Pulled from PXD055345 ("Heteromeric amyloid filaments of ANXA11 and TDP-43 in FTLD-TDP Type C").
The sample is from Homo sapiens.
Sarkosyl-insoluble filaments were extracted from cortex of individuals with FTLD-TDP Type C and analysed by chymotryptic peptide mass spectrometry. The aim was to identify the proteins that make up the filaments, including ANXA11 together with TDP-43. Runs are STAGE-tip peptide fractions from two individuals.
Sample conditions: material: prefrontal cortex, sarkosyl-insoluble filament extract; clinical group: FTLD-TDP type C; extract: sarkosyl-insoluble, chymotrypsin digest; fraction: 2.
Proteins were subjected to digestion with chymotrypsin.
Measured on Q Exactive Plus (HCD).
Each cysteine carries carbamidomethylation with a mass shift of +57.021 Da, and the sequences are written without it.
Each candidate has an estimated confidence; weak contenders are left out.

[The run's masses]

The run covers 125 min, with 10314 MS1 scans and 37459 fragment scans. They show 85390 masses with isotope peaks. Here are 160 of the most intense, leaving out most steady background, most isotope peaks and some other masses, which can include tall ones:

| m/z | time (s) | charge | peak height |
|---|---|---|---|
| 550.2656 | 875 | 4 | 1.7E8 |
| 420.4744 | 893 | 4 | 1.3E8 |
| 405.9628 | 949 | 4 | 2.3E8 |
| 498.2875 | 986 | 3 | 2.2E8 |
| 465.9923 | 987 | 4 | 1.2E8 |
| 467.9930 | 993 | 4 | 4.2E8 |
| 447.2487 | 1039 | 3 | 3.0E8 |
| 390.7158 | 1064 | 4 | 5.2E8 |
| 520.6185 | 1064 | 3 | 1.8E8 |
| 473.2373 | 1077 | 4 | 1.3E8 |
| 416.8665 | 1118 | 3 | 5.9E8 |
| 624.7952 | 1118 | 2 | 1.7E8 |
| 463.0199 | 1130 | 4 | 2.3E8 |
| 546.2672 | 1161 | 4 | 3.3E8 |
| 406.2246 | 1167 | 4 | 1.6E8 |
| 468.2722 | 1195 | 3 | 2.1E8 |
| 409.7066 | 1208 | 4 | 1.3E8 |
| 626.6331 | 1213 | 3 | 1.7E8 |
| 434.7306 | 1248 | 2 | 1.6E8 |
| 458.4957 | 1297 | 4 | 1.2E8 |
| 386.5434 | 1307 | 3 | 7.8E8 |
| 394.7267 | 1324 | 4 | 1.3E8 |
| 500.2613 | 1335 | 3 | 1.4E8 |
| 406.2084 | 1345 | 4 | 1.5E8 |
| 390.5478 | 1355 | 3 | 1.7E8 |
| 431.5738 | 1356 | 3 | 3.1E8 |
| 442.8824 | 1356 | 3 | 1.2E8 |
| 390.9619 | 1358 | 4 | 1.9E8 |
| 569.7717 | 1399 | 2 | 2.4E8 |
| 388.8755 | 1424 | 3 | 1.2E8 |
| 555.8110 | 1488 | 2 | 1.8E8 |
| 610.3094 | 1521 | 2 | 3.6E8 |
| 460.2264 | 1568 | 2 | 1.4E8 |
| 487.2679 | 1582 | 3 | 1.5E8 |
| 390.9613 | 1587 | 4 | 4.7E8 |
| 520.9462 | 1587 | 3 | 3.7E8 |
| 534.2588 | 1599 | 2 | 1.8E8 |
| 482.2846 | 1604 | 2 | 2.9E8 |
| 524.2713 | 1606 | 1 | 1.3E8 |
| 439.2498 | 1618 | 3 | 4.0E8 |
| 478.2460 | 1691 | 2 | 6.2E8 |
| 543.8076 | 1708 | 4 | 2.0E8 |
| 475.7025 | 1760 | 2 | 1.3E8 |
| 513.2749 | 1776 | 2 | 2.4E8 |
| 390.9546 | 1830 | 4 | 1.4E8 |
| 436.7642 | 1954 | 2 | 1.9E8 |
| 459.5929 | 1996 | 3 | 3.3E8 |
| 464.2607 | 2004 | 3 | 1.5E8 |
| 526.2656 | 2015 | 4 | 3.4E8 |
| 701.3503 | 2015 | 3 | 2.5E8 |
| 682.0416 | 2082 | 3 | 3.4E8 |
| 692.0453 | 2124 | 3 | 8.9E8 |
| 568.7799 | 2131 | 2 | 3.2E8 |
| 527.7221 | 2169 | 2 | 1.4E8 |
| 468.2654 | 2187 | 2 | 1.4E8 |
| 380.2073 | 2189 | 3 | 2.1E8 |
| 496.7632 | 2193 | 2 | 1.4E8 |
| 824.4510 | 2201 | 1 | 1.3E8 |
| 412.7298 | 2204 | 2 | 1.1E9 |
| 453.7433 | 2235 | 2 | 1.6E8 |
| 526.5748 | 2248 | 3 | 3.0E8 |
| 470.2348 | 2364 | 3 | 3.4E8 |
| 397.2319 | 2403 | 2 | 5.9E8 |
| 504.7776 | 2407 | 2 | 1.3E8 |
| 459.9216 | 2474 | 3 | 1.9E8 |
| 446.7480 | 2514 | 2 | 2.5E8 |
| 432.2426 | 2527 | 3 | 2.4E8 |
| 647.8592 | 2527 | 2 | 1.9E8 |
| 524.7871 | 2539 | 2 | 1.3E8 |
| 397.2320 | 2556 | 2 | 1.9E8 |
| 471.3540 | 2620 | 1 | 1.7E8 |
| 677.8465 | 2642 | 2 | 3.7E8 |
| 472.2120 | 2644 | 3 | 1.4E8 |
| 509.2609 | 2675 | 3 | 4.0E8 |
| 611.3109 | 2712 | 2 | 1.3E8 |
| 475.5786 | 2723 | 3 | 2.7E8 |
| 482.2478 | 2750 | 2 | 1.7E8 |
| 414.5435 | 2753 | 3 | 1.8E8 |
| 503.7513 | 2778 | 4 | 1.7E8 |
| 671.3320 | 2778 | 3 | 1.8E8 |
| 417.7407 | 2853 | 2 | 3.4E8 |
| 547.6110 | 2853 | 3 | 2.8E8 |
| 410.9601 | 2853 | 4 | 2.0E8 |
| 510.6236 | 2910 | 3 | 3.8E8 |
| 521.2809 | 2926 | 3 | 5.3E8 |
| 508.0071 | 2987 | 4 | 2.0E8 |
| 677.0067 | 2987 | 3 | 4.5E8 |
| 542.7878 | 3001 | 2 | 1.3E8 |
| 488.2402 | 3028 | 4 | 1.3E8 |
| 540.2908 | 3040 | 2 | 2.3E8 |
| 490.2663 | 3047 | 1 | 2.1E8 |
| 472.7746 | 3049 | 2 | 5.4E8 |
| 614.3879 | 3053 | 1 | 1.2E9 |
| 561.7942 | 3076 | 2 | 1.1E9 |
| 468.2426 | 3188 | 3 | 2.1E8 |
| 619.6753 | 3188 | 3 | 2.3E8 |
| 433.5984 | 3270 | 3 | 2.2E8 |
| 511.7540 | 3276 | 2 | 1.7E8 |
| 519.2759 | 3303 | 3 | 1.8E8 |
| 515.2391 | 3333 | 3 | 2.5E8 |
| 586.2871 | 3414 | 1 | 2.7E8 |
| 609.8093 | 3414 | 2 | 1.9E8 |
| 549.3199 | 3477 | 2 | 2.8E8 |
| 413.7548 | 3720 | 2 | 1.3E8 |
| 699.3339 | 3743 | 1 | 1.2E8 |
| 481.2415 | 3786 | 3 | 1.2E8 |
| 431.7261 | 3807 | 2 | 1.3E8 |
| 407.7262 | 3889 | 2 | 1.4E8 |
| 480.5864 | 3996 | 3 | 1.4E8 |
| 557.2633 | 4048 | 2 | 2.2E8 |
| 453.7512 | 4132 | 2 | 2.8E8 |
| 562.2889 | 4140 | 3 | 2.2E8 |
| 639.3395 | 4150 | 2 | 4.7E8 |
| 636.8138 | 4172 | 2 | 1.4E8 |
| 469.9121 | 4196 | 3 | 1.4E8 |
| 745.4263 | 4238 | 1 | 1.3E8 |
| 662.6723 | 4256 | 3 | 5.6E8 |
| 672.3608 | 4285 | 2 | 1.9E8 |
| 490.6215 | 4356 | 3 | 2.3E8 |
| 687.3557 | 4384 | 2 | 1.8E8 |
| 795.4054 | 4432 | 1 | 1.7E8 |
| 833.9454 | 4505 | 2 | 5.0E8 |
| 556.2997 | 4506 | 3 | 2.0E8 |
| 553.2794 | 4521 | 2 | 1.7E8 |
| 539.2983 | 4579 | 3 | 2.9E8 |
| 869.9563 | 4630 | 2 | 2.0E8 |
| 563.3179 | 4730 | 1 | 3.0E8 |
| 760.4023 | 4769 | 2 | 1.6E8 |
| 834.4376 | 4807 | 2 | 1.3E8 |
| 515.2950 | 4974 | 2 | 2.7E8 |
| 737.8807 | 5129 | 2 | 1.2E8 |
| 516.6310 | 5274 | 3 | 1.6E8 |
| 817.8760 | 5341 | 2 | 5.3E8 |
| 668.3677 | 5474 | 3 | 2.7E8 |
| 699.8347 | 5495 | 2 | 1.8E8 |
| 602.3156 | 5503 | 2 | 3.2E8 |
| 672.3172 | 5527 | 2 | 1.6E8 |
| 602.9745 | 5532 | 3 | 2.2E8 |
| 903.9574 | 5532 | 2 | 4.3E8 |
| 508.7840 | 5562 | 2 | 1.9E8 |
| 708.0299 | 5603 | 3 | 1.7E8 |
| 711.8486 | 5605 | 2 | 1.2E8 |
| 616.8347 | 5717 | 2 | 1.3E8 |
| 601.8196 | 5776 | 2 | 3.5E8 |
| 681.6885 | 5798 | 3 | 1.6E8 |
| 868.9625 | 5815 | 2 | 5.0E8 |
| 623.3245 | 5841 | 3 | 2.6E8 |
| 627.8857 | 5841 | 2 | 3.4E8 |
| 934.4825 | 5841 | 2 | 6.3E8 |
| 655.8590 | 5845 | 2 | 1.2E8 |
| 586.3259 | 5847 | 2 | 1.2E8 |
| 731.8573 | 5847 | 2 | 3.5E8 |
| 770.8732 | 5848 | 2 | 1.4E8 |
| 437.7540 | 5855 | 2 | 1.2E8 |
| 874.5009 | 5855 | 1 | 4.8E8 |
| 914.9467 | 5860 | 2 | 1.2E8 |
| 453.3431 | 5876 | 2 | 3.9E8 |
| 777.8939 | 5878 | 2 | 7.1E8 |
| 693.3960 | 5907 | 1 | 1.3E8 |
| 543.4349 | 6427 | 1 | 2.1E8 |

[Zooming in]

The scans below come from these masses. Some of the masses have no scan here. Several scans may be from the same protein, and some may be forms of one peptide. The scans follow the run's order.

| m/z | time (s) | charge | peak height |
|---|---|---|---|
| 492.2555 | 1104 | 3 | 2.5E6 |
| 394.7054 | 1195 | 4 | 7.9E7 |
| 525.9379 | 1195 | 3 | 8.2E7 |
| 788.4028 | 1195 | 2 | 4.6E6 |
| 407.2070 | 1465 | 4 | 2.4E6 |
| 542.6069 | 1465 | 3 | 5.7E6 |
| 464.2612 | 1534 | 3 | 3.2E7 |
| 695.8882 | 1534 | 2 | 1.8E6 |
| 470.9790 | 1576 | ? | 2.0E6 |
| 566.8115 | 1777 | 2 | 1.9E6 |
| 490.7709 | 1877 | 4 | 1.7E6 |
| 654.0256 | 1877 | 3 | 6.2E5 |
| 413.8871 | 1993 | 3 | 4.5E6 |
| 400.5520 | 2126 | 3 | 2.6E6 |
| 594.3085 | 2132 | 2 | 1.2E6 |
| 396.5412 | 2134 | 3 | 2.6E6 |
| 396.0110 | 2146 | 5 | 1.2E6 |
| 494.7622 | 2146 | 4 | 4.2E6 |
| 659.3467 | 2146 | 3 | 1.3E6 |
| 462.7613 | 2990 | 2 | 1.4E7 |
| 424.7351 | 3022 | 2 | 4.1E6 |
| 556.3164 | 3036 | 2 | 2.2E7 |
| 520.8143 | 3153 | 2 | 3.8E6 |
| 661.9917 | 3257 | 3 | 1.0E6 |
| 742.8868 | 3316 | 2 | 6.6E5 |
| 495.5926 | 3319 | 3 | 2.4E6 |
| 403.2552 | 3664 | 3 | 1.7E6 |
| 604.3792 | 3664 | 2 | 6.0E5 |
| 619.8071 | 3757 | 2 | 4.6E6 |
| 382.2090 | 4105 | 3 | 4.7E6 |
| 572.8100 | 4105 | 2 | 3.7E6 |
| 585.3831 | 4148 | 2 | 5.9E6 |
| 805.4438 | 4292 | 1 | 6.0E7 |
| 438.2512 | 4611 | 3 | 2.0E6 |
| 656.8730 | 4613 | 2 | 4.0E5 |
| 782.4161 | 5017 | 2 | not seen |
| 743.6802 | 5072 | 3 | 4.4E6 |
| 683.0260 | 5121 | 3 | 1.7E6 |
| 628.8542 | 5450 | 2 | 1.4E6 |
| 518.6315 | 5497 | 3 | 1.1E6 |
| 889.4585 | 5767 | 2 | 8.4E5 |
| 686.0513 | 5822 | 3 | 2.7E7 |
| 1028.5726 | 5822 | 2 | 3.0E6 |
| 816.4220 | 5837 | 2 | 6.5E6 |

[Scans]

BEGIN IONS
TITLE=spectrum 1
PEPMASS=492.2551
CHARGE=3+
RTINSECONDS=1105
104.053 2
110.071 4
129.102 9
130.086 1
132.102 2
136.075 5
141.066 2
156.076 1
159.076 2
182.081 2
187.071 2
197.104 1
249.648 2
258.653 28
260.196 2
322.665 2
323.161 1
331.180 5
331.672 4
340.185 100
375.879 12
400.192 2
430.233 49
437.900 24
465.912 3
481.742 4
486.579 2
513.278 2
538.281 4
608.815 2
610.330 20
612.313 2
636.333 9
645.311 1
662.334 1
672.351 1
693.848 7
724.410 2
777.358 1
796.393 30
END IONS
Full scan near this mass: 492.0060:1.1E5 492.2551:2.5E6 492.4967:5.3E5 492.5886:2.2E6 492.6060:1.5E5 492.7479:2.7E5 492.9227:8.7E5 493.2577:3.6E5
Plausible peptides: {"ADGRLPADQRRGY": 0.99}
Fragment matches: 340.185 -> y5^2, 430.233 -> y11^3, 796.393 -> b8, 610.330 -> b6, 636.333 -> y11-NH3^2, 693.848 -> y12-NH3^2, 136.075 -> Imm-Y, 481.742 -> y8^2, 538.281 -> y9^2, 331.672 -> y5-NH3^2, 486.579 -> precursor-NH3^3, 513.278 -> b5, 400.192 -> b4, 159.076 -> a2, 182.081 -> y1, 187.071 -> b2, 777.358 -> y6-NH3, 662.334 -> y5-NH3

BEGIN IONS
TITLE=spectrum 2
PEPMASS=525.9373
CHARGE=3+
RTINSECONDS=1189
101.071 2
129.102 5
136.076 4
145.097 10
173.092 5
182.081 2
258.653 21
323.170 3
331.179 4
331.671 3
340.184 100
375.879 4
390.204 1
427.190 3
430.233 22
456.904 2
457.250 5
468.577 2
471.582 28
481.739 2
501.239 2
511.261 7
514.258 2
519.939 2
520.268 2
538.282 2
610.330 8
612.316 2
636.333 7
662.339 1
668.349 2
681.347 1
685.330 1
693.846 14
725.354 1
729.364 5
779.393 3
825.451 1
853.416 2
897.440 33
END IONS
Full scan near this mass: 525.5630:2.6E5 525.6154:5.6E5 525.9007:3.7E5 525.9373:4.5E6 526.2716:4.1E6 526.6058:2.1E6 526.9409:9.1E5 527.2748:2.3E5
Compared with scan 1, this peptide measures about 101.05 Da heavier. Shared peaks include that scan's y1, y5^2, y8^2, y9^2 and y11^3. Shifted by that mass: that scan's b4 to 501.239 (b5 here), b8 to 897.440 (b9 here).
Plausible peptides: {"TADGRLPADQRRGY": 0.90}
Fragment matches: 340.184 -> y5^2, 897.440 -> b9, 430.233 -> y11^3, 693.846 -> y12-NH3^2, 145.097 -> a2, 636.333 -> y11-NH3^2, 729.364 -> y13-NH3^2, 173.092 -> b2, 136.076 -> Imm-Y, 331.671 -> y5-NH3^2, 182.081 -> y1, 468.577 -> y12^3, 501.239 -> b5, 101.071 -> Imm-Q, 538.282 -> y9^2, 481.739 -> y8^2, 662.339 -> y5-NH3

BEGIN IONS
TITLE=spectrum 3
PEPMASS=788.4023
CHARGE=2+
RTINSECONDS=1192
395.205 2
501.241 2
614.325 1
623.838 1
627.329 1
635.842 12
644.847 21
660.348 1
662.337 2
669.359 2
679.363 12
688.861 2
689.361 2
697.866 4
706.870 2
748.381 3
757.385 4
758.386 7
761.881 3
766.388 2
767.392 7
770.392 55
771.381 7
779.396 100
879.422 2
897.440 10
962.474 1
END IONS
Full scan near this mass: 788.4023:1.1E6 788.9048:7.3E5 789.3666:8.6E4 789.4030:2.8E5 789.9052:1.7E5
Against scan 1, the neutral mass is about 101.05 Da heavier. Moved by the same mass: scan 1's b4 to 501.241 (b5 here), b5 to 614.325 (b6 here), b8 to 897.440 (b9 here).
Plausible peptides: {"TADGRLPADQRRGY": 0.99}
Fragment matches: 779.396 -> precursor-H2O^2, 644.847 -> y11^2, 635.842 -> y11-H2O^2, 679.363 -> y5, 897.440 -> b9, 697.866 -> b13^2, 662.337 -> y5-NH3, 395.205 -> y3, 689.361 -> b13-H2O^2 iso1, 669.359 -> b12^2, 688.861 -> b13-H2O^2, 501.241 -> b5, 660.348 -> b12-H2O^2, 614.325 -> b6, 962.474 -> y8

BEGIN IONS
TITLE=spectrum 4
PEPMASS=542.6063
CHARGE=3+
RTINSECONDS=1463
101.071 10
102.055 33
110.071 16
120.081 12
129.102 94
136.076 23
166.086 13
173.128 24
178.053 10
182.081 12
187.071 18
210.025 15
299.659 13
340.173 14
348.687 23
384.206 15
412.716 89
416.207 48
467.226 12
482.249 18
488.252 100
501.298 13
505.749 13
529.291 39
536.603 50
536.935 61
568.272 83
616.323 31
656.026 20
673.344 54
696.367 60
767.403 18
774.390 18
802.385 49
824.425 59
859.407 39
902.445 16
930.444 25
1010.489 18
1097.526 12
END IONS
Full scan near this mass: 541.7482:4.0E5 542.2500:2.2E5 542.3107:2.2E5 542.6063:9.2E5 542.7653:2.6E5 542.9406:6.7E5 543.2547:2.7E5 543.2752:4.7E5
Plausible peptides: {"RMQLSGEGAKTREY": 0.99}
Fragment matches: 412.716 -> y7^2, 568.272 -> y4, 536.935 -> precursor-NH3^3, 696.367 -> y5, 824.425 -> y7, 673.344 -> b6, 536.603 -> precursor-H2O^3, 802.385 -> b7, 416.207 -> b3, 859.407 -> b8, 529.291 -> b4, 102.055 -> Imm-E, 616.323 -> b5, 930.444 -> b9, 136.076 -> Imm-Y, 348.687 -> y5^2, 187.071 -> internal GE, 1010.489 -> y9, 774.390 -> a7, 767.403 -> y6, 902.445 -> a9, 384.206 -> y6^2, 340.173 -> y5-NH3^2, 299.659 -> b5-H2O^2, 505.749 -> y9^2, 501.298 -> a4, 467.226 -> y3, 182.081 -> y1, 1097.526 -> y10, 101.071 -> Imm-Q

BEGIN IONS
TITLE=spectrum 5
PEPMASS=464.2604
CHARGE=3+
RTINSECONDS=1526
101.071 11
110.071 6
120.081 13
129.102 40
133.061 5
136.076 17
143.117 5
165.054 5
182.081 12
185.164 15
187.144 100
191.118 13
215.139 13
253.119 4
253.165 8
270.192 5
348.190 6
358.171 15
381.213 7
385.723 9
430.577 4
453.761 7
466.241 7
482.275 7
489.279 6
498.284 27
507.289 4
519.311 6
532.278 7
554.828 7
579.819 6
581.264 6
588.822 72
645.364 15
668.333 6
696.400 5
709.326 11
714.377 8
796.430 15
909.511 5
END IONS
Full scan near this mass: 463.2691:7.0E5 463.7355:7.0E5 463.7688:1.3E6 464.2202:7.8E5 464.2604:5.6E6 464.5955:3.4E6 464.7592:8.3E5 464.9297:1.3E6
Plausible peptides: {"TLIRPDGEKKAY": 0.99}
Fragment matches: 187.144 -> a2, 588.822 -> y10^2, 136.076 -> Imm-Y, 645.364 -> y11^2, 215.139 -> b2, 182.081 -> y1, 381.213 -> y3, 532.278 -> y9^2, 482.275 -> internal IRPD, 348.190 -> y6^2, 579.819 -> y10-H2O^2, 696.400 -> b6, 270.192 -> internal IR, 253.119 -> y2, 430.577 -> y11^3

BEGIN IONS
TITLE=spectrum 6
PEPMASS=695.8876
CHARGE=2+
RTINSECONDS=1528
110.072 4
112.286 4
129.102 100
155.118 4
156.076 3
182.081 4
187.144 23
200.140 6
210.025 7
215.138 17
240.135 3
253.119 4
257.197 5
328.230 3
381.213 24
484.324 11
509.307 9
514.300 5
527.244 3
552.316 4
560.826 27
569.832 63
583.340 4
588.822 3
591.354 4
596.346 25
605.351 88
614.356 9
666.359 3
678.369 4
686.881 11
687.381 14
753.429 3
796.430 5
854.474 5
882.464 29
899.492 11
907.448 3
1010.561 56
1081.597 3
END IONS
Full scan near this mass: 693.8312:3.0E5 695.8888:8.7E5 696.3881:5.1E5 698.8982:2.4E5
Same neutral mass as scan 5, at another charge and at about the same time. Shared peaks include scan 5's b2, y1, y2, y3 and y10^2.
Plausible peptides: {"TLIRPDGEKKAY": 0.99}
Fragment matches: 605.351 -> b11^2, 569.832 -> b10^2, 1010.561 -> b9, 882.464 -> b8, 560.826 -> b10-H2O^2, 596.346 -> b11-H2O^2, 381.213 -> y3, 187.144 -> a2, 215.138 -> b2, 687.381 -> precursor-H2O^2 iso1, 484.324 -> b4, 686.881 -> precursor-H2O^2, 509.307 -> y4, 200.140 -> internal KA, 257.197 -> internal KK, 854.474 -> a8, 182.081 -> y1, 253.119 -> y2, 527.244 -> internal PDGEK, 753.429 -> b7, 907.448 -> y8, 588.822 -> y10^2

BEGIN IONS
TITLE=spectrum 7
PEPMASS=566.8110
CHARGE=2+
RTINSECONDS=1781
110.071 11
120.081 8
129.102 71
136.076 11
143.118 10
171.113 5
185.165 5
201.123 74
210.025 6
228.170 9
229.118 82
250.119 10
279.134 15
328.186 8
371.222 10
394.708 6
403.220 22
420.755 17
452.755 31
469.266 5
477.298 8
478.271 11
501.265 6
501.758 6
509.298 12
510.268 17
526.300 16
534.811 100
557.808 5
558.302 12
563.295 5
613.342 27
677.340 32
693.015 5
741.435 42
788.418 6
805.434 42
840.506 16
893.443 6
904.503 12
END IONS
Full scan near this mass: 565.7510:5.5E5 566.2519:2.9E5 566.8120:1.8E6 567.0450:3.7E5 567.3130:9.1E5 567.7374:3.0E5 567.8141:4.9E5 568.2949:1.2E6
Plausible peptides: {"DLVKNRM(+15.99)QL": 0.99}
Fragment matches: 534.811 -> precursor-CH4SO^2, 229.118 -> b2, 201.123 -> a2, 741.435 -> y6-CH4SO, 805.434 -> y6, 677.340 -> y5, 452.755 -> y7^2, 613.342 -> y5-CH4SO, 403.220 -> y6^2, 420.755 -> y7-CH4SO^2, 840.506 -> y7-CH4SO, 558.302 -> precursor-NH3^2, 509.298 -> y8^2, 904.503 -> y7, 371.222 -> y6-CH4SO^2, 228.170 -> internal VK, 328.186 -> b3, 477.298 -> y8-CH4SO^2, 501.265 -> b8^2, 394.708 -> y6-NH3^2, 557.808 -> precursor-H2O^2, 563.295 -> y4

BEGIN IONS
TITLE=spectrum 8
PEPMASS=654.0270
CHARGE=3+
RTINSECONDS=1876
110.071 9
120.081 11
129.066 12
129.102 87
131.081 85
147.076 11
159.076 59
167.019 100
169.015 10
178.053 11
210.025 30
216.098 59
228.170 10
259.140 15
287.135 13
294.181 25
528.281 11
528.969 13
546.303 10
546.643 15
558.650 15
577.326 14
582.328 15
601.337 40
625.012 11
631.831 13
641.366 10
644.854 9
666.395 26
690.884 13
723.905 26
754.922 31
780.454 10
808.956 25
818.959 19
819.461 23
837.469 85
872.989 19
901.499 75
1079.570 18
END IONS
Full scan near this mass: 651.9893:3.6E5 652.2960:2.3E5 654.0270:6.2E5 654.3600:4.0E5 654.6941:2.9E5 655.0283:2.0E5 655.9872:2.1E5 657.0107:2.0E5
Plausible peptides: {"SAGAGGIDGKPRTSPKSVKF": 0.90}
Fragment matches: 131.081 -> a2, 837.469 -> y16^2, 901.499 -> y18^2, 216.098 -> b3, 159.076 -> b2, 601.337 -> y18^3, 666.395 -> y12^2, 723.905 -> y13^2, 808.956 -> y15^2, 294.181 -> y2, 872.989 -> y17^2, 582.328 -> y17^3, 259.140 -> a4, 287.135 -> b4, 129.066 -> internal AG, 625.012 -> y19^3, 120.081 -> Imm-F, 228.170 -> internal VK, 780.454 -> y14^2

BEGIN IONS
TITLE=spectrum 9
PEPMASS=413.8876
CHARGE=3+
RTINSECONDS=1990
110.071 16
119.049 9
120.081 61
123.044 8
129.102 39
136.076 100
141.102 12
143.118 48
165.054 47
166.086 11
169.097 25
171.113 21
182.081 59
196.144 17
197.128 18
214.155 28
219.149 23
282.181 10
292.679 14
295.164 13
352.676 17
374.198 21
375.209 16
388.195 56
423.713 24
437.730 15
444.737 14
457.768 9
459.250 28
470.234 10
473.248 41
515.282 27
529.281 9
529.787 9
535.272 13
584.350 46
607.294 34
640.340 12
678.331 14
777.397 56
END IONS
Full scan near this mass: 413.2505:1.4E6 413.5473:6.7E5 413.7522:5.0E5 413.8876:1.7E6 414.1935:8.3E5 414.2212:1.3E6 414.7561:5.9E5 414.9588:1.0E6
Plausible peptides: {"VAPRTDHPALY": 0.98}
Fragment matches: 136.076 -> Imm-Y, 182.081 -> y1, 777.397 -> b7, 143.118 -> a2, 473.248 -> b9^2, 607.294 -> internal PRTDH, 171.113 -> b2, 110.071 -> Imm-H, 437.730 -> b8^2, 535.272 -> y9^2, 295.164 -> y2, 640.340 -> b6, 470.234 -> internal PRTD, 282.181 -> internal PAL, 529.787 -> b10^2

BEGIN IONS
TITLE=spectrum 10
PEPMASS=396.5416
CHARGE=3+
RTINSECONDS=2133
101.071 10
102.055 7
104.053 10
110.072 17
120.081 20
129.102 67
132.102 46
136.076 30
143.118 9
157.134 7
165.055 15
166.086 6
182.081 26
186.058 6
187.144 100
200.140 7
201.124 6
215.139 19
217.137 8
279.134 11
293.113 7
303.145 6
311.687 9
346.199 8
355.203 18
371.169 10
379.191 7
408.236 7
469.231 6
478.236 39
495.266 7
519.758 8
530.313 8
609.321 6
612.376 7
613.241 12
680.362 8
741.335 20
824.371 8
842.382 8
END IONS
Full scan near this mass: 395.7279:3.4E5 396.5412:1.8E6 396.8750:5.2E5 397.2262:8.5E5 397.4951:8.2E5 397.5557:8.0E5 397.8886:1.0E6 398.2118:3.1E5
Plausible peptides: {"TLKAAHSMDTL": 0.90}
Fragment matches: 187.144 -> a2, 132.102 -> y1, 478.236 -> b9^2, 215.139 -> b2, 355.203 -> b7^2, 110.072 -> Imm-H, 104.053 -> Imm-M, 311.687 -> b6^2, 519.758 -> b10-H2O^2, 346.199 -> b7-H2O^2, 200.140 -> internal KA, 408.236 -> internal KAAH, 469.231 -> b9-H2O^2

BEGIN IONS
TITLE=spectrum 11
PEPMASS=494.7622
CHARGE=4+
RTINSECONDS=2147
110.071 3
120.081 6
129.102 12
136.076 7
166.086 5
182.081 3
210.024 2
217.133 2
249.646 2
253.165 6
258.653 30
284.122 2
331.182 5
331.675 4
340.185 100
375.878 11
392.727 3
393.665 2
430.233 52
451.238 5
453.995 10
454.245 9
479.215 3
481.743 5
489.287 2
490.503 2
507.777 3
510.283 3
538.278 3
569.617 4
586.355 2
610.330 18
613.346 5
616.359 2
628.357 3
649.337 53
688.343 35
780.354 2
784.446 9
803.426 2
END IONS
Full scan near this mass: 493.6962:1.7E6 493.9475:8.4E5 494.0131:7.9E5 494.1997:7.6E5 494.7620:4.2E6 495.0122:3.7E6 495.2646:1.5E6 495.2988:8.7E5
Relative to scan 2, this peptide measures about 400.23 Da heavier. Shared peaks include that scan's y1, y5^2, y8^2 and y11^3.
Plausible peptides: {"IRMTADGRLPADQRRGY": 0.90}
Fragment matches: 340.185 -> y5^2, 649.337 -> b12^2, 430.233 -> y11^3, 688.343 -> b6, 136.076 -> Imm-Y, 253.165 -> b2-NH3, 451.238 -> b8^2, 481.743 -> y8^2, 569.617 -> y15^3, 331.675 -> y5-NH3^2, 182.081 -> y1, 507.777 -> b9^2, 284.122 -> internal PAD, 490.503 -> precursor-NH3^4

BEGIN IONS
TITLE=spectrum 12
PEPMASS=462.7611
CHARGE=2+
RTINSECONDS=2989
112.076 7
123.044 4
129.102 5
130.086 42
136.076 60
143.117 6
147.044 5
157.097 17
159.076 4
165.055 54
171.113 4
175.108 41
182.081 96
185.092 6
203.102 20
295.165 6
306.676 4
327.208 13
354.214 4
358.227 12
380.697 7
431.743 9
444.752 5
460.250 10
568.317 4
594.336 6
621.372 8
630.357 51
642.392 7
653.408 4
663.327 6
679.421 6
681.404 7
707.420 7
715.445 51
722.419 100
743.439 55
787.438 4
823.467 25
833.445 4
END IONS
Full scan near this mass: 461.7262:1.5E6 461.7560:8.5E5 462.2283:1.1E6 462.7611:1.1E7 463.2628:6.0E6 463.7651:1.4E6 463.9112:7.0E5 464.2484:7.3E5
Plausible peptides: {"TTTRLGIY": 0.99}
Fragment matches: 722.419 -> y6, 182.081 -> y1, 136.076 -> Imm-Y, 743.439 -> b7, 715.445 -> a7, 630.357 -> b6, 175.108 -> a2, 823.467 -> y7, 203.102 -> b2, 460.250 -> b4, 621.372 -> y5, 185.092 -> b2-H2O, 295.165 -> y2, 143.117 -> internal LG-CO, 306.676 -> b6-H2O^2, 171.113 -> internal LG

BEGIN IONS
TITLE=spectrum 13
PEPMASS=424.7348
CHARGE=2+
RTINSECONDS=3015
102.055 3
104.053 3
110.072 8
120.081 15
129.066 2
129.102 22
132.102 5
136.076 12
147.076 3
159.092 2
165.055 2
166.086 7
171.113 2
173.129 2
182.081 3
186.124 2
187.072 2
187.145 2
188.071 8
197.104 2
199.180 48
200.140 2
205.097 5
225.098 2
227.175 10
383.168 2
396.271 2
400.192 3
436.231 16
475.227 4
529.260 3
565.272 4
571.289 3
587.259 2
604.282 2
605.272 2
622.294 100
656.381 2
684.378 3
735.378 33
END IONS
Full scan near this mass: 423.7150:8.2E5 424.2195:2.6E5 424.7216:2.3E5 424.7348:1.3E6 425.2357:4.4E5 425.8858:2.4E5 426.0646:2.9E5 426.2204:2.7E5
Plausible peptides: {"ILGEGRGF": 0.98}
Fragment matches: 622.294 -> y6, 199.180 -> a2, 735.378 -> y7, 436.231 -> y4, 120.081 -> Imm-F, 227.175 -> b2, 166.086 -> y1, 205.097 -> y2-H2O, 565.272 -> y5, 102.055 -> Imm-E, 400.192 -> internal GEGR, 187.072 -> internal GE, 605.272 -> y6-NH3, 604.282 -> y6-H2O, 171.113 -> internal LG

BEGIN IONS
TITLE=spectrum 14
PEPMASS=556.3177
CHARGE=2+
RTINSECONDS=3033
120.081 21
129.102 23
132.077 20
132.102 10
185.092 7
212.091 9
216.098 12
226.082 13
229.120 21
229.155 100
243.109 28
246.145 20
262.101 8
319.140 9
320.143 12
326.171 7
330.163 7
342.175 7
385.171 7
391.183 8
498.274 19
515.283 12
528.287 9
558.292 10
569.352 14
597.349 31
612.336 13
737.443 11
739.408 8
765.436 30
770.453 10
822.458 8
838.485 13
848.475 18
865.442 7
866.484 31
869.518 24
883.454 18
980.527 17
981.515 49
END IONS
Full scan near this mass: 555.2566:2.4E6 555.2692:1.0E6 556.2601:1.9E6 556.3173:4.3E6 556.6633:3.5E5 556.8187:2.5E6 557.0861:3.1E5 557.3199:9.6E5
Plausible peptides: {"NQVRVPATNL": 0.90}
Fragment matches: 597.349 -> b5, 866.484 -> b8, 765.436 -> b7, 243.109 -> b2, 869.518 -> y8, 229.120 -> y2-NH3, 246.145 -> y2, 498.274 -> b4, 848.475 -> b8-H2O, 980.527 -> b9, 569.352 -> a5, 838.485 -> a8, 226.082 -> b2-NH3, 216.098 -> internal TN, 515.283 -> y5, 737.443 -> a7, 770.453 -> y7, 132.102 -> y1, 342.175 -> b3, 330.163 -> y3-NH3

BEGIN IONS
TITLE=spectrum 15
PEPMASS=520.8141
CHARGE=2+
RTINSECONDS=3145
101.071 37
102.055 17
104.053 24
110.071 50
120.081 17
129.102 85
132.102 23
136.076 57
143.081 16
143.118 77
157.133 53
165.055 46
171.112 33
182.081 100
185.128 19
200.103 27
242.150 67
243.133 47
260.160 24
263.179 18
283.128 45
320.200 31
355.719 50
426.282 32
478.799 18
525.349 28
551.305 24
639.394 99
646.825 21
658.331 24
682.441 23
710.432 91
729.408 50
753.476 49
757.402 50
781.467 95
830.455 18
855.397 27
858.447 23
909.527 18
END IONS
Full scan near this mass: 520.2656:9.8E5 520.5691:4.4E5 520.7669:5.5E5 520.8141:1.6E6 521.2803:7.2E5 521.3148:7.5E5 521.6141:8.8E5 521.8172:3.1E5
Plausible peptides: {"RAVVVNAAQL": 0.99}
Fragment matches: 639.394 -> b6, 781.467 -> b8, 710.432 -> b7, 242.150 -> y2-H2O, 355.719 -> b7^2, 753.476 -> a8, 243.133 -> y2-NH3, 101.071 -> Imm-Q, 426.282 -> b4, 320.200 -> b6^2, 525.349 -> b5, 260.160 -> y2, 132.102 -> y1, 263.179 -> b5^2, 909.527 -> b9

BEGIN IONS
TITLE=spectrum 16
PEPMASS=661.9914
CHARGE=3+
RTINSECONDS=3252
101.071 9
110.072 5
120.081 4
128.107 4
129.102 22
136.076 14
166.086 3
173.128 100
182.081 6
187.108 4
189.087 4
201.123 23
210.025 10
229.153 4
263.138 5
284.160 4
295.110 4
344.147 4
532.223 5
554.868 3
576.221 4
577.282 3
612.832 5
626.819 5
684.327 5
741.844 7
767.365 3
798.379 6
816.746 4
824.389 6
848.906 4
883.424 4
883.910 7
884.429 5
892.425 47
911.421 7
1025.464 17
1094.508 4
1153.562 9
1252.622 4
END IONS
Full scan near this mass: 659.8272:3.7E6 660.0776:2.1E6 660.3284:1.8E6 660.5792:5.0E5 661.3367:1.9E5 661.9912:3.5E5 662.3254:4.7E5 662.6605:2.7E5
Plausible peptides: {"TVSTLDDVKNSGSIRDNY": 0.99}
Fragment matches: 173.128 -> a2, 892.425 -> y16^2, 201.123 -> b2, 1025.464 -> y9, 136.076 -> Imm-Y, 1153.562 -> y10, 741.844 -> y13^2, 883.910 -> y16-NH3^2, 911.421 -> y8, 824.389 -> y7, 182.081 -> y1, 798.379 -> y14^2, 684.327 -> y12^2, 626.819 -> y11^2, 344.147 -> internal LDD, 848.906 -> y15^2, 883.424 -> y16-H2O^2, 189.087 -> internal ST, 187.108 -> internal VS, 1252.622 -> y11, 577.282 -> y10^2, 767.365 -> y6

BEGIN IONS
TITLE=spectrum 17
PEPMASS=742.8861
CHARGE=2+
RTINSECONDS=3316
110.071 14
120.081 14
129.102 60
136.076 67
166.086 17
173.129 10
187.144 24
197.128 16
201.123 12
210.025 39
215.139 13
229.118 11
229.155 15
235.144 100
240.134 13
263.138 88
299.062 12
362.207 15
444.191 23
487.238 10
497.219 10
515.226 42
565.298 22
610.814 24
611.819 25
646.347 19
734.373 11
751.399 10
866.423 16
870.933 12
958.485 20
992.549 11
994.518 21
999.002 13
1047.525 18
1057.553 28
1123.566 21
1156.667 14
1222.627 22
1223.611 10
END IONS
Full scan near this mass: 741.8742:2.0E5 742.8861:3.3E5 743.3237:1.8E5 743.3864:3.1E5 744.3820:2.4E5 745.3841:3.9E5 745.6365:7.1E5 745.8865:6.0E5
Plausible peptides: {"YVVEKDSVKGDVF": 0.99}
Fragment matches: 235.144 -> a2, 263.138 -> b2, 136.076 -> Imm-Y, 611.819 -> y11^2, 610.814 -> b11^2, 565.298 -> y5, 1222.627 -> y11, 994.518 -> y9, 1123.566 -> y10, 166.086 -> y1, 866.423 -> y8, 362.207 -> b3, 120.081 -> Imm-F, 201.123 -> internal VE-CO, 734.373 -> b6, 229.118 -> internal VE, 751.399 -> y7

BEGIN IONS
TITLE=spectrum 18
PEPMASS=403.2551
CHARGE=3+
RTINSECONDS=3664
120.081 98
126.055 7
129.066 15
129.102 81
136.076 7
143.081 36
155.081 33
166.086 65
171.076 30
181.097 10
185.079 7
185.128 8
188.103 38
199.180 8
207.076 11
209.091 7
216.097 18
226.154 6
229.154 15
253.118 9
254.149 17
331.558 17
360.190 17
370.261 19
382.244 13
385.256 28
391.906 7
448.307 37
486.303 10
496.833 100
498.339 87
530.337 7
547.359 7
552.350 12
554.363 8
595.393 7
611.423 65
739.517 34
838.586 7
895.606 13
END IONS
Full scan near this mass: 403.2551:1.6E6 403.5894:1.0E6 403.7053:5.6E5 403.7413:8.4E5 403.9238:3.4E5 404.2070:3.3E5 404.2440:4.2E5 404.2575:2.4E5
Plausible peptides: {"NTPGVKIIRPL": 0.99}
Fragment matches: 496.833 -> y9^2, 498.339 -> y4, 611.423 -> y5, 188.103 -> a2, 448.307 -> y8^2, 739.517 -> y6, 155.081 -> internal PG, 385.256 -> y3, 370.261 -> y6^2, 216.097 -> b2, 254.149 -> internal PGV, 331.558 -> y9^3, 229.154 -> y2, 895.606 -> y8, 382.244 -> internal PGVK, 838.586 -> y7, 547.359 -> y10^2

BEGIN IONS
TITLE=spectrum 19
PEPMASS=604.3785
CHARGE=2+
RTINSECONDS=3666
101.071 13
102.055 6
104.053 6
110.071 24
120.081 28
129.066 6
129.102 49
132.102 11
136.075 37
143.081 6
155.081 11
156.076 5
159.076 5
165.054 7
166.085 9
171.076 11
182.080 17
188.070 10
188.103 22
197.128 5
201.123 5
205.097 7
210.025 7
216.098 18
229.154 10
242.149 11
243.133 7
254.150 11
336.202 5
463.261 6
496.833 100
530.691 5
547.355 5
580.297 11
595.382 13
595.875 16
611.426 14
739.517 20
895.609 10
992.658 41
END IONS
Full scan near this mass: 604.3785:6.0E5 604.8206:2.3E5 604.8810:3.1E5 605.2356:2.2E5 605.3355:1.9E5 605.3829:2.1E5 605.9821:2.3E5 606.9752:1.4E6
Same neutral mass as scan 18, in a different charge state and at about the same time. Recurring here: scan 18's b2, y2, y5, y6, y8, y9^2 and y10^2.
Plausible peptides: {"NTPGVKIIRPL": 0.99}
Fragment matches: 496.833 -> y9^2, 992.658 -> y9, 188.103 -> a2, 739.517 -> y6, 216.098 -> b2, 611.426 -> y5, 132.102 -> y1, 254.150 -> internal PGV, 155.081 -> internal PG, 229.154 -> y2, 895.609 -> y8, 547.355 -> y10^2

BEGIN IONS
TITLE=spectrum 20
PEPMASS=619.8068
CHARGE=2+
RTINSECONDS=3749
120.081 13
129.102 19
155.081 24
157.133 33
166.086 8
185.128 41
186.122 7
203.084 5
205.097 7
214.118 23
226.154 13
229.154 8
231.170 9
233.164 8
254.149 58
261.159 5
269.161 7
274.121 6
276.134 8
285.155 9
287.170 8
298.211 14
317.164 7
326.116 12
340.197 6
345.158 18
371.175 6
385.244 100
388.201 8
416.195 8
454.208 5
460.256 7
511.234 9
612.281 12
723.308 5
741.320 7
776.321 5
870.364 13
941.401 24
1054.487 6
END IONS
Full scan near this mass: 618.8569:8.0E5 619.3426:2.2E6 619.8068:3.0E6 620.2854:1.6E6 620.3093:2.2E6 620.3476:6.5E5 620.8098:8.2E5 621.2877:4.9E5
Plausible peptides: {"ALIAEETGKCF": 0.99}
Fragment matches: 185.128 -> b2, 157.133 -> a2, 941.401 -> y8, 298.211 -> b3, 120.081 -> Imm-F, 870.364 -> y7, 326.116 -> y2, 612.281 -> y5, 511.234 -> y4, 166.086 -> y1, 287.170 -> internal TGK, 269.161 -> internal TGK-H2O, 741.320 -> y6, 1054.487 -> y9, 723.308 -> y6-H2O, 454.208 -> y3

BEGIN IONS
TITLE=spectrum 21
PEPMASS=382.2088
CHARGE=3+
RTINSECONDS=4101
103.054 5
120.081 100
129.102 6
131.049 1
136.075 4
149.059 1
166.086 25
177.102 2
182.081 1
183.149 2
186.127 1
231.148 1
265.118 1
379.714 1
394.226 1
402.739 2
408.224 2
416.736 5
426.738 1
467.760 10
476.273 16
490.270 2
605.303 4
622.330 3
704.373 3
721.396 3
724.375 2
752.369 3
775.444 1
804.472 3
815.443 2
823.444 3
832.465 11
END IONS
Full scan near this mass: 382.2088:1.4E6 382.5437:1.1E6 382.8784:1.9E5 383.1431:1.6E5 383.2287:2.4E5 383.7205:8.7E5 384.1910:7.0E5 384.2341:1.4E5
Plausible peptides: {"KVVRYEGFF": 0.90}
Fragment matches: 120.081 -> Imm-F, 166.086 -> y1, 832.465 -> b7, 416.736 -> b7^2, 136.075 -> Imm-Y, 804.472 -> a7, 408.224 -> b7-NH3^2, 815.443 -> b7-NH3, 490.270 -> b8^2, 775.444 -> b6, 379.714 -> b6-NH3^2

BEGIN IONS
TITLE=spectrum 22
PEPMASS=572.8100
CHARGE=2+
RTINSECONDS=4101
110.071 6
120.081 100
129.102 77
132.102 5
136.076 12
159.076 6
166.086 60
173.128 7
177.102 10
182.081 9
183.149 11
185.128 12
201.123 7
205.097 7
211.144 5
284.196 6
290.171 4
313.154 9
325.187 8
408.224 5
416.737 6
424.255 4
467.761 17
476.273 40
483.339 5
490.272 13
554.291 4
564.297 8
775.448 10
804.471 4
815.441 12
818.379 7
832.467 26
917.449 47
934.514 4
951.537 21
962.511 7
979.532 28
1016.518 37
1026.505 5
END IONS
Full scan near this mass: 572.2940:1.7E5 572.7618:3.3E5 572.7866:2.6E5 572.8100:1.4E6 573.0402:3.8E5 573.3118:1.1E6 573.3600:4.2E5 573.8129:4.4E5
Same neutral mass as scan 21, at another charge and at about the same time. The peaks in common include that scan's b6, b7, b7^2, b8^2 and y1.
Plausible peptides: {"KVVRYEGFF": 0.99}
Fragment matches: 120.081 -> Imm-F, 166.086 -> y1, 917.449 -> y7, 1016.518 -> y8, 979.532 -> b8, 832.467 -> b7, 951.537 -> a8, 490.272 -> b8^2, 815.441 -> b7-NH3, 136.076 -> Imm-Y, 775.448 -> b6, 177.102 -> internal GF-CO, 313.154 -> y2, 564.297 -> precursor-NH3^2, 205.097 -> internal GF, 818.379 -> y6, 962.511 -> b8-NH3, 416.737 -> b7^2, 408.224 -> b7-NH3^2, 211.144 -> b2-NH3, 483.339 -> b4, 804.471 -> a7

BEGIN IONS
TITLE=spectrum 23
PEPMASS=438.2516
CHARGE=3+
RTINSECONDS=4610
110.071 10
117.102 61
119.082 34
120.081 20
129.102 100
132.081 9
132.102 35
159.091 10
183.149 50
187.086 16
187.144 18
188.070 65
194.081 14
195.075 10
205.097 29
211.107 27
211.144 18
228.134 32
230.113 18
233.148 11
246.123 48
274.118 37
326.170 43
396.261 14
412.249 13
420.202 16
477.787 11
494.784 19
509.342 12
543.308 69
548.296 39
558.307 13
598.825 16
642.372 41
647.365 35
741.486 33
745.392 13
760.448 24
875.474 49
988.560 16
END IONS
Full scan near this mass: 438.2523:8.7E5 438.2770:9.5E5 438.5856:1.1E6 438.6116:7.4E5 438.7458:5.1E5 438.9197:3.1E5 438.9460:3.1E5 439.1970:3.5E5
Plausible peptides: {"VQPLDLVKNRM": 0.99}
Fragment matches: 543.308 -> y9^2, 875.474 -> y7, 326.170 -> internal PLD, 548.296 -> y4, 647.365 -> y5, 228.134 -> b2, 211.107 -> b2-NH3, 760.448 -> y6, 494.784 -> y8^2, 420.202 -> y3, 988.560 -> y8, 598.825 -> y10-NH3^2

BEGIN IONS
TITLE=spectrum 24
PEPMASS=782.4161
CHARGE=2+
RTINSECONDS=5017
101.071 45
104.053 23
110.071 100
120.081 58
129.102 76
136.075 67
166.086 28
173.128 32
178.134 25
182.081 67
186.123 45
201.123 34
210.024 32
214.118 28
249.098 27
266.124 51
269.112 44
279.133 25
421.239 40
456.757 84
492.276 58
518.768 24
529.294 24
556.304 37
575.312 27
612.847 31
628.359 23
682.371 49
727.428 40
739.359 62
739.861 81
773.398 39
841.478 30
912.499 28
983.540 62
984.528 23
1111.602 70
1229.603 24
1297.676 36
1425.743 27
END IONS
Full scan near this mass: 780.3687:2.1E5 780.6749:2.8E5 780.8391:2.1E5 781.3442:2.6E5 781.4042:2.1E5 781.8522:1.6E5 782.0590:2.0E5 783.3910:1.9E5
Plausible peptides: {"MARAVVVNAAQLASY": 0.99}
Fragment matches: 456.757 -> b9^2, 1111.602 -> b11, 136.075 -> Imm-Y, 182.081 -> y1, 983.540 -> b10, 492.276 -> b10^2, 186.123 -> internal VN-CO, 101.071 -> Imm-Q, 269.112 -> y2, 727.428 -> b7, 421.239 -> b8^2, 556.304 -> b11^2, 612.847 -> b12^2, 841.478 -> b8, 214.118 -> internal VN, 912.499 -> b9, 529.294 -> b5, 628.359 -> b6, 104.053 -> Imm-M

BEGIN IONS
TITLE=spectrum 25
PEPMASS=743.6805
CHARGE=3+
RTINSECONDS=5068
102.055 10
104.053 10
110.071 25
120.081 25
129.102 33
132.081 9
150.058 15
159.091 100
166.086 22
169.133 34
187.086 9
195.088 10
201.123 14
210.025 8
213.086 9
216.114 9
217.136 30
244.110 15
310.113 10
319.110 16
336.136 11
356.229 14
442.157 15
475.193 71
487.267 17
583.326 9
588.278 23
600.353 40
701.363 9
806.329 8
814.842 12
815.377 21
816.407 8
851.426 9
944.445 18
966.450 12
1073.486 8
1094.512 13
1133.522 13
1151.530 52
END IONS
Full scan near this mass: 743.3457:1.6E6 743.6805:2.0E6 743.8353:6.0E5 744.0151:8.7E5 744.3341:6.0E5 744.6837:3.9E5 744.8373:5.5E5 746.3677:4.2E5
Plausible peptides: {"LMKNLPDNDNEENLIHGDF as its M+1 isotope": 0.90}
Fragment matches: 475.193 -> y4, 600.353 -> b5, 217.136 -> a2, 110.071 -> Imm-H, 120.081 -> Imm-F, 588.278 -> y5, 166.086 -> y1, 944.445 -> y8, 487.267 -> b4, 442.157 -> internal PDND, 356.229 -> internal KNL, 814.842 -> y14^2, 310.113 -> internal HGD, 104.053 -> Imm-M, 195.088 -> internal HG, 102.055 -> Imm-E, 213.086 -> internal PD, 583.326 -> b5-NH3, 701.363 -> y6, 1073.486 -> y9, 806.329 -> y14-NH3^2

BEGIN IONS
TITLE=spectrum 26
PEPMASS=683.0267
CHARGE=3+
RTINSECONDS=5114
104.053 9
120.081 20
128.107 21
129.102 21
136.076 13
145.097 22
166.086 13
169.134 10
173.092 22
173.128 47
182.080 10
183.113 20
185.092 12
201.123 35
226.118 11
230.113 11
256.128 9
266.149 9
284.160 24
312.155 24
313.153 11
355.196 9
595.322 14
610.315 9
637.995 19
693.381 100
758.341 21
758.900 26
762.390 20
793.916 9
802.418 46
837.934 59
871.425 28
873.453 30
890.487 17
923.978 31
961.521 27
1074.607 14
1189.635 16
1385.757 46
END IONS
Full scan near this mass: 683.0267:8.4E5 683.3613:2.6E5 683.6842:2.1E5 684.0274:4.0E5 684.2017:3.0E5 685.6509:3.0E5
Plausible peptides: {"VTTAASMPVDIAKTRIQNM": 0.99}
Fragment matches: 693.381 -> y12^2, 837.934 -> y15^2, 173.128 -> a2, 802.418 -> y14^2, 1385.757 -> y12, 201.123 -> b2, 923.978 -> y17^2, 873.453 -> y16^2, 961.521 -> y8, 758.900 -> y13^2, 312.155 -> internal PVD, 284.160 -> b3-H2O, 145.097 -> internal TA-CO, 173.092 -> internal TA, 183.113 -> b2-H2O, 762.390 -> y6, 890.487 -> y7, 1189.635 -> y10, 1074.607 -> y9, 595.322 -> y10^2, 230.113 -> internal AAS, 355.196 -> b4-H2O, 104.053 -> Imm-M

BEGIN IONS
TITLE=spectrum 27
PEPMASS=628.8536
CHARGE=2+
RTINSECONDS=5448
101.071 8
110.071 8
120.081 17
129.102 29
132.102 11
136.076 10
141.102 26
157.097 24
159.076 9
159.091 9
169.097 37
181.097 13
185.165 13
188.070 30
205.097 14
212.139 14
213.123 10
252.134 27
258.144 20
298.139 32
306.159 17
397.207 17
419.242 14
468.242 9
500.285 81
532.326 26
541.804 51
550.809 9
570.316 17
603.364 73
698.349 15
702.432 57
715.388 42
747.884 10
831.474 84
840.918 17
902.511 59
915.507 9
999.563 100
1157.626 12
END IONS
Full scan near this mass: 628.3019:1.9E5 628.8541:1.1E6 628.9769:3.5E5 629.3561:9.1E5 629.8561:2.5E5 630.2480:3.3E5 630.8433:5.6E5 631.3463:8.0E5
Plausible peptides: {"VGTPAEVALIRM": 0.99}
Fragment matches: 999.563 -> y9, 831.474 -> y7, 500.285 -> y9^2, 603.364 -> y5, 902.511 -> y8, 702.432 -> y6, 541.804 -> y10-H2O^2, 169.097 -> internal PA, 298.139 -> internal PAE, 129.102 -> a2, 141.102 -> internal PA-CO, 532.326 -> y4, 157.097 -> b2, 258.144 -> b3, 570.316 -> y11-H2O^2, 397.207 -> internal PAEV, 306.159 -> y2, 419.242 -> y3, 1157.626 -> y11, 159.076 -> internal GT, 468.242 -> internal PAEVA, 550.809 -> y10^2

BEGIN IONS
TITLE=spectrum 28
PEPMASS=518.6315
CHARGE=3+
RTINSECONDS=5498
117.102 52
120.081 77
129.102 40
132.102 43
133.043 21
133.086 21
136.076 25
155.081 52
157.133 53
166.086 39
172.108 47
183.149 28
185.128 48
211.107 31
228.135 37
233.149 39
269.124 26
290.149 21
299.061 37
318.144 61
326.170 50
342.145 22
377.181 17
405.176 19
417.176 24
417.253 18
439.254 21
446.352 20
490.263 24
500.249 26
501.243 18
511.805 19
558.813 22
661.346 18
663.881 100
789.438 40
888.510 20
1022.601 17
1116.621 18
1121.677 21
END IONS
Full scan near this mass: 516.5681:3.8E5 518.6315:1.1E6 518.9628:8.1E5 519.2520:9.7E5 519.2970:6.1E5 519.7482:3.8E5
Against scan 23, the neutral mass is about 241.14 Da heavier. Shared peaks include that scan's b2. Moved by the same mass, divided by the ion's charge: scan 23's y3 to 661.346 (y5 here), y4 to 789.438 (y6 here), y5 to 888.510 (y7 here), y7 to 1116.621 (y9 here), y9^2 to 663.881 (y11^2 here).
Plausible peptides: {"VQPLDLVKNRMQL": 0.99}
Fragment matches: 663.881 -> y11^2, 326.170 -> internal PLD, 132.102 -> y1, 789.438 -> y6, 228.135 -> b2, 211.107 -> b2-NH3, 558.813 -> y9^2, 439.254 -> internal PLDL, 888.510 -> y7, 661.346 -> y5, 1116.621 -> y9

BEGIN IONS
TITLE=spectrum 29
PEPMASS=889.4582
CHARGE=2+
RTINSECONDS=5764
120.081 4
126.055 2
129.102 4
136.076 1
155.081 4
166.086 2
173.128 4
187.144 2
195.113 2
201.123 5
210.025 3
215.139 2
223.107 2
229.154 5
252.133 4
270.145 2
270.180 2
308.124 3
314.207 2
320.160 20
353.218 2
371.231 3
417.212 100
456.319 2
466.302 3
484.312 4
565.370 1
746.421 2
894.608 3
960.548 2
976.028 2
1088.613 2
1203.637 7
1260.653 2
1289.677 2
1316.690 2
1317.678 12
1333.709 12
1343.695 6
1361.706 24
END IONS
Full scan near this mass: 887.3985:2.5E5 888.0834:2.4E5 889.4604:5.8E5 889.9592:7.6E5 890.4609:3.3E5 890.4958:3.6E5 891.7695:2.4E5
Plausible peptides: {"TVLFERLTGADGTPPGF": 0.99}
Fragment matches: 417.212 -> y4, 1361.706 -> b13, 320.160 -> y3, 1333.709 -> a13, 1203.637 -> b11, 1343.695 -> b13-H2O, 201.123 -> b2, 173.128 -> a2, 120.081 -> Imm-F, 252.133 -> internal PPG, 155.081 -> internal PG, 1088.613 -> b10, 314.207 -> b3, 960.548 -> b8, 1260.653 -> b12, 166.086 -> y1, 195.113 -> internal PP, 215.139 -> internal LT, 746.421 -> b6, 223.107 -> y2, 187.144 -> internal LT-CO

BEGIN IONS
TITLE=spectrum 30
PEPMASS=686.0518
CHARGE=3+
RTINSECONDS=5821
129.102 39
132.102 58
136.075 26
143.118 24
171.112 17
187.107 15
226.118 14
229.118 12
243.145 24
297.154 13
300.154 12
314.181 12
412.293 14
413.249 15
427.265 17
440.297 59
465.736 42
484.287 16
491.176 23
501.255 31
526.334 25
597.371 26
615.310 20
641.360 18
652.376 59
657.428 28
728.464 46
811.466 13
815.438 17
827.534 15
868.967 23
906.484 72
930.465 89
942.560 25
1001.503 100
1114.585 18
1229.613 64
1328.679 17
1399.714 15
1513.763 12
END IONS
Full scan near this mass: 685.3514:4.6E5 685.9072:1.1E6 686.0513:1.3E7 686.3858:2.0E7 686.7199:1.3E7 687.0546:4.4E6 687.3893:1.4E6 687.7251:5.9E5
Plausible peptides: {"VRLAPDYDALDVANKIGII": 0.99}
Fragment matches: 1001.503 -> b9, 930.465 -> b8, 906.484 -> b17^2, 1229.613 -> b11, 440.297 -> b4, 652.376 -> b6, 132.102 -> y1, 728.464 -> y7, 465.736 -> b8^2, 501.255 -> b9^2, 657.428 -> y6, 136.075 -> Imm-Y, 942.560 -> y9, 243.145 -> internal NK, 143.118 -> internal VA-CO, 868.967 -> b16-H2O^2, 491.176 -> internal PDYD, 615.310 -> b11^2, 1114.585 -> b10, 427.265 -> internal ANKI, 171.112 -> internal VA, 815.438 -> b7, 1328.679 -> b12, 827.534 -> y8, 1399.714 -> b13, 413.249 -> internal VANK, 412.293 -> internal KIGI, 300.154 -> internal DAL, 314.181 -> internal ANK, 1513.763 -> b14, 229.118 -> internal LD

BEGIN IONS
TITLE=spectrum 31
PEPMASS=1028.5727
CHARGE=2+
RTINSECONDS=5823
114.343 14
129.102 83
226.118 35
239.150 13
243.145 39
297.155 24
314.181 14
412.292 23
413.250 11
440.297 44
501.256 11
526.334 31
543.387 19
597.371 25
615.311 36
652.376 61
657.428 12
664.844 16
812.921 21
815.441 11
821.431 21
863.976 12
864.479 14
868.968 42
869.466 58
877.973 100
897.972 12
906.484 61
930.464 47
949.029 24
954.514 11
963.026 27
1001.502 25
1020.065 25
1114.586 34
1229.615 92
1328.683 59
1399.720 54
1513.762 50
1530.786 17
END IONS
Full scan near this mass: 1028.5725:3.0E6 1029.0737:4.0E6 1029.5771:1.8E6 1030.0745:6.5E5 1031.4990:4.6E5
The same neutral mass as scan 30, at another charge and at about the same time. Recurring here: scan 30's b10, b11, b11^2, b12, b13, b14, b17^2 and y6.
Plausible peptides: {"VRLAPDYDALDVANKIGII": 0.99}
Fragment matches: 877.973 -> b16^2, 1229.615 -> b11, 906.484 -> b17^2, 652.376 -> b6, 1328.683 -> b12, 869.466 -> b16-NH3^2, 1399.720 -> b13, 1513.762 -> b14, 930.464 -> b8, 440.297 -> b4, 868.968 -> b16-H2O^2, 243.145 -> internal NK, 615.311 -> b11^2, 1114.586 -> b10, 963.026 -> b18^2, 1001.502 -> b9, 1020.065 -> precursor-NH3^2, 412.292 -> internal KIGI, 812.921 -> b15-NH3^2, 821.431 -> b15^2, 543.387 -> y5, 664.844 -> b12^2, 314.181 -> internal ANK, 239.150 -> b2-NH3, 657.428 -> y6, 897.972 -> b17-NH3^2, 501.256 -> b9^2, 815.441 -> b7, 413.250 -> internal VANK, 954.514 -> b18-NH3^2

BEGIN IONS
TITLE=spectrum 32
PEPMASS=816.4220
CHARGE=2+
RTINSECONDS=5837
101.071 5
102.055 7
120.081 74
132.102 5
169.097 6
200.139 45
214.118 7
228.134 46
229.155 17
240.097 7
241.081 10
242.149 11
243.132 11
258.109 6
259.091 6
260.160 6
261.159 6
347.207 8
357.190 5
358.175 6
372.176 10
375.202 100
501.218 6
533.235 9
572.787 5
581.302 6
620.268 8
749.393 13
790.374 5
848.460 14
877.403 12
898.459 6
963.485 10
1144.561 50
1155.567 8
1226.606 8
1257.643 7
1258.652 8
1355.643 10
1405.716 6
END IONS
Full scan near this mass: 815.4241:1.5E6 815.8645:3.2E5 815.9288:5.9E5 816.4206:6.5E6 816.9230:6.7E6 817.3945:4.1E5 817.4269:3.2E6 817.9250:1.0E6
Plausible peptides: {"NLFLPAVSGLSHVDY": 0.99}
Fragment matches: 375.202 -> b3, 120.081 -> Imm-F, 1144.561 -> y11, 228.134 -> b2, 200.139 -> a2, 877.403 -> y8, 533.235 -> y4, 620.268 -> y5, 347.207 -> a3, 1258.652 -> y12 iso1, 1257.643 -> y12, 261.159 -> internal LF, 358.175 -> b3-NH3, 169.097 -> internal PA, 357.190 -> b3-H2O, 572.787 -> y11^2, 790.374 -> y7

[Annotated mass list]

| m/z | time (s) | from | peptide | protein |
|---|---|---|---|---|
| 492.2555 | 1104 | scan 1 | ADGRLPADQRRGY | SLC25A11 |
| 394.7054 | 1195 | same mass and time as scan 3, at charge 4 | TADGRLPADQRRGY | SLC25A11 |
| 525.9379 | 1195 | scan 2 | TADGRLPADQRRGY | SLC25A11 |
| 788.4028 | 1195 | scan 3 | TADGRLPADQRRGY | SLC25A11 |
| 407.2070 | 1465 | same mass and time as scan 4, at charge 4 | RMQLSGEGAKTREY | SLC25A11 |
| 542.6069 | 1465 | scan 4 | RMQLSGEGAKTREY | SLC25A11 |
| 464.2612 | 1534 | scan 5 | TLIRPDGEKKAY | RPL23A |
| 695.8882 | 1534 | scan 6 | TLIRPDGEKKAY | RPL23A |
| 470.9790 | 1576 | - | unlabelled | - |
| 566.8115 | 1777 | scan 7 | DLVKNRM(+15.99)QL | SLC25A11 |
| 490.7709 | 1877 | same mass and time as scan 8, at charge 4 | SAGAGGIDGKPRTSPKSVKF | SLC25A11 |
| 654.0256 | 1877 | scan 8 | SAGAGGIDGKPRTSPKSVKF | SLC25A11 |
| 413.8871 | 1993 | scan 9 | VAPRTDHPALY | TRMU |
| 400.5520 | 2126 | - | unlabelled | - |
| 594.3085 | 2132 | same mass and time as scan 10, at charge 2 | TLKAAHSMDTL | ACAD11 |
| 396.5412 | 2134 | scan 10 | TLKAAHSMDTL | ACAD11 |
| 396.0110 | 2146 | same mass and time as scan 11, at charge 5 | IRMTADGRLPADQRRGY | SLC25A11 |
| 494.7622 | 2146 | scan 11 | IRMTADGRLPADQRRGY | SLC25A11 |
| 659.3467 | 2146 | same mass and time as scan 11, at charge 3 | IRMTADGRLPADQRRGY | SLC25A11 |
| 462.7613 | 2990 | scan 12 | TTTRLGIY | SLC25A11 |
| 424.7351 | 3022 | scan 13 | ILGEGRGF | ACAD11 |
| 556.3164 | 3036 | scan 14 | NQVRVPATNL | ACAD11 |
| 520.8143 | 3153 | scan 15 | RAVVVNAAQL | SLC25A11 |
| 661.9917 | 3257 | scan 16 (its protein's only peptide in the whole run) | TVSTLDDVKNSGSIRDNY | SCAPER (rests on one peptide) |
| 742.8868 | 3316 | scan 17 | YVVEKDSVKGDVF | TRMU |
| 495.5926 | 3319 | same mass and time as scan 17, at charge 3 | YVVEKDSVKGDVF | TRMU |
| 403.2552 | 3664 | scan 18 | NTPGVKIIRPL | ACAD11 |
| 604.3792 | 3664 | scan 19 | NTPGVKIIRPL | ACAD11 |
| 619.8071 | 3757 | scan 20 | ALIAEETGKCF | ACAD11 |
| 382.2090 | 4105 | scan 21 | KVVRYEGFF | SLC25A11 |
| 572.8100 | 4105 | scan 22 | KVVRYEGFF | SLC25A11 |
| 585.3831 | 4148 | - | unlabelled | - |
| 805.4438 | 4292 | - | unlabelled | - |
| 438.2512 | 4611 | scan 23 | VQPLDLVKNRM | SLC25A11 |
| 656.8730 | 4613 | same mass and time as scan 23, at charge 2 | VQPLDLVKNRM | SLC25A11 |
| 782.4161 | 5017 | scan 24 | MARAVVVNAAQLASY | SLC25A11 |
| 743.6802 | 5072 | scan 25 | LMKNLPDNDNEENLIHGDF as its M+1 isotope | ACAD11 |
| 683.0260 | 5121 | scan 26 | VTTAASMPVDIAKTRIQNM | SLC25A11 |
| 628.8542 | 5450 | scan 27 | VGTPAEVALIRM | SLC25A11 |
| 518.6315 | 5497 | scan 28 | VQPLDLVKNRMQL | SLC25A11 |
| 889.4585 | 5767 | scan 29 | TVLFERLTGADGTPPGF | SLC25A11 |
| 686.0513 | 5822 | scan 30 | VRLAPDYDALDVANKIGII | RPL23A |
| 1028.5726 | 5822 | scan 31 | VRLAPDYDALDVANKIGII | RPL23A |
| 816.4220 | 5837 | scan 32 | NLFLPAVSGLSHVDY | ACAD11 |

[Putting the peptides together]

- Scans 1, 2, 3, 4, 7, 8, 11, 12, 15, 21, 22, 23, 24, 26, 27, 28 and 29: 15 peptides of Mitochondrial 2-oxoglutarate/malate carrier protein (SLC25A11, Q02978). These scans cover residues 6-25, 39-61, 95-119, 136-161, 188-202, 232-250 and 268-276 of its 314 residues.
- Scans 5, 6, 30 and 31: 2 peptides of Large ribosomal subunit protein uL23 (RPL23A, P62750). These scans cover residues 126-156 of its 156 residues.
- Scans 9 and 17: 2 peptides of Mitochondrial tRNA-specific 2-thiouridylase 1 (TRMU, O75648). These scans cover residues 278-301 of its 421 residues.
- Scans 10, 13, 14, 18, 19, 20, 25 and 32: 7 peptides of Acyl-CoA dehydrogenase family member 11 (ACAD11, Q709F0). These scans cover residues 205-223, 435-460, 575-585, 604-621 and 688-698 of its 780 residues.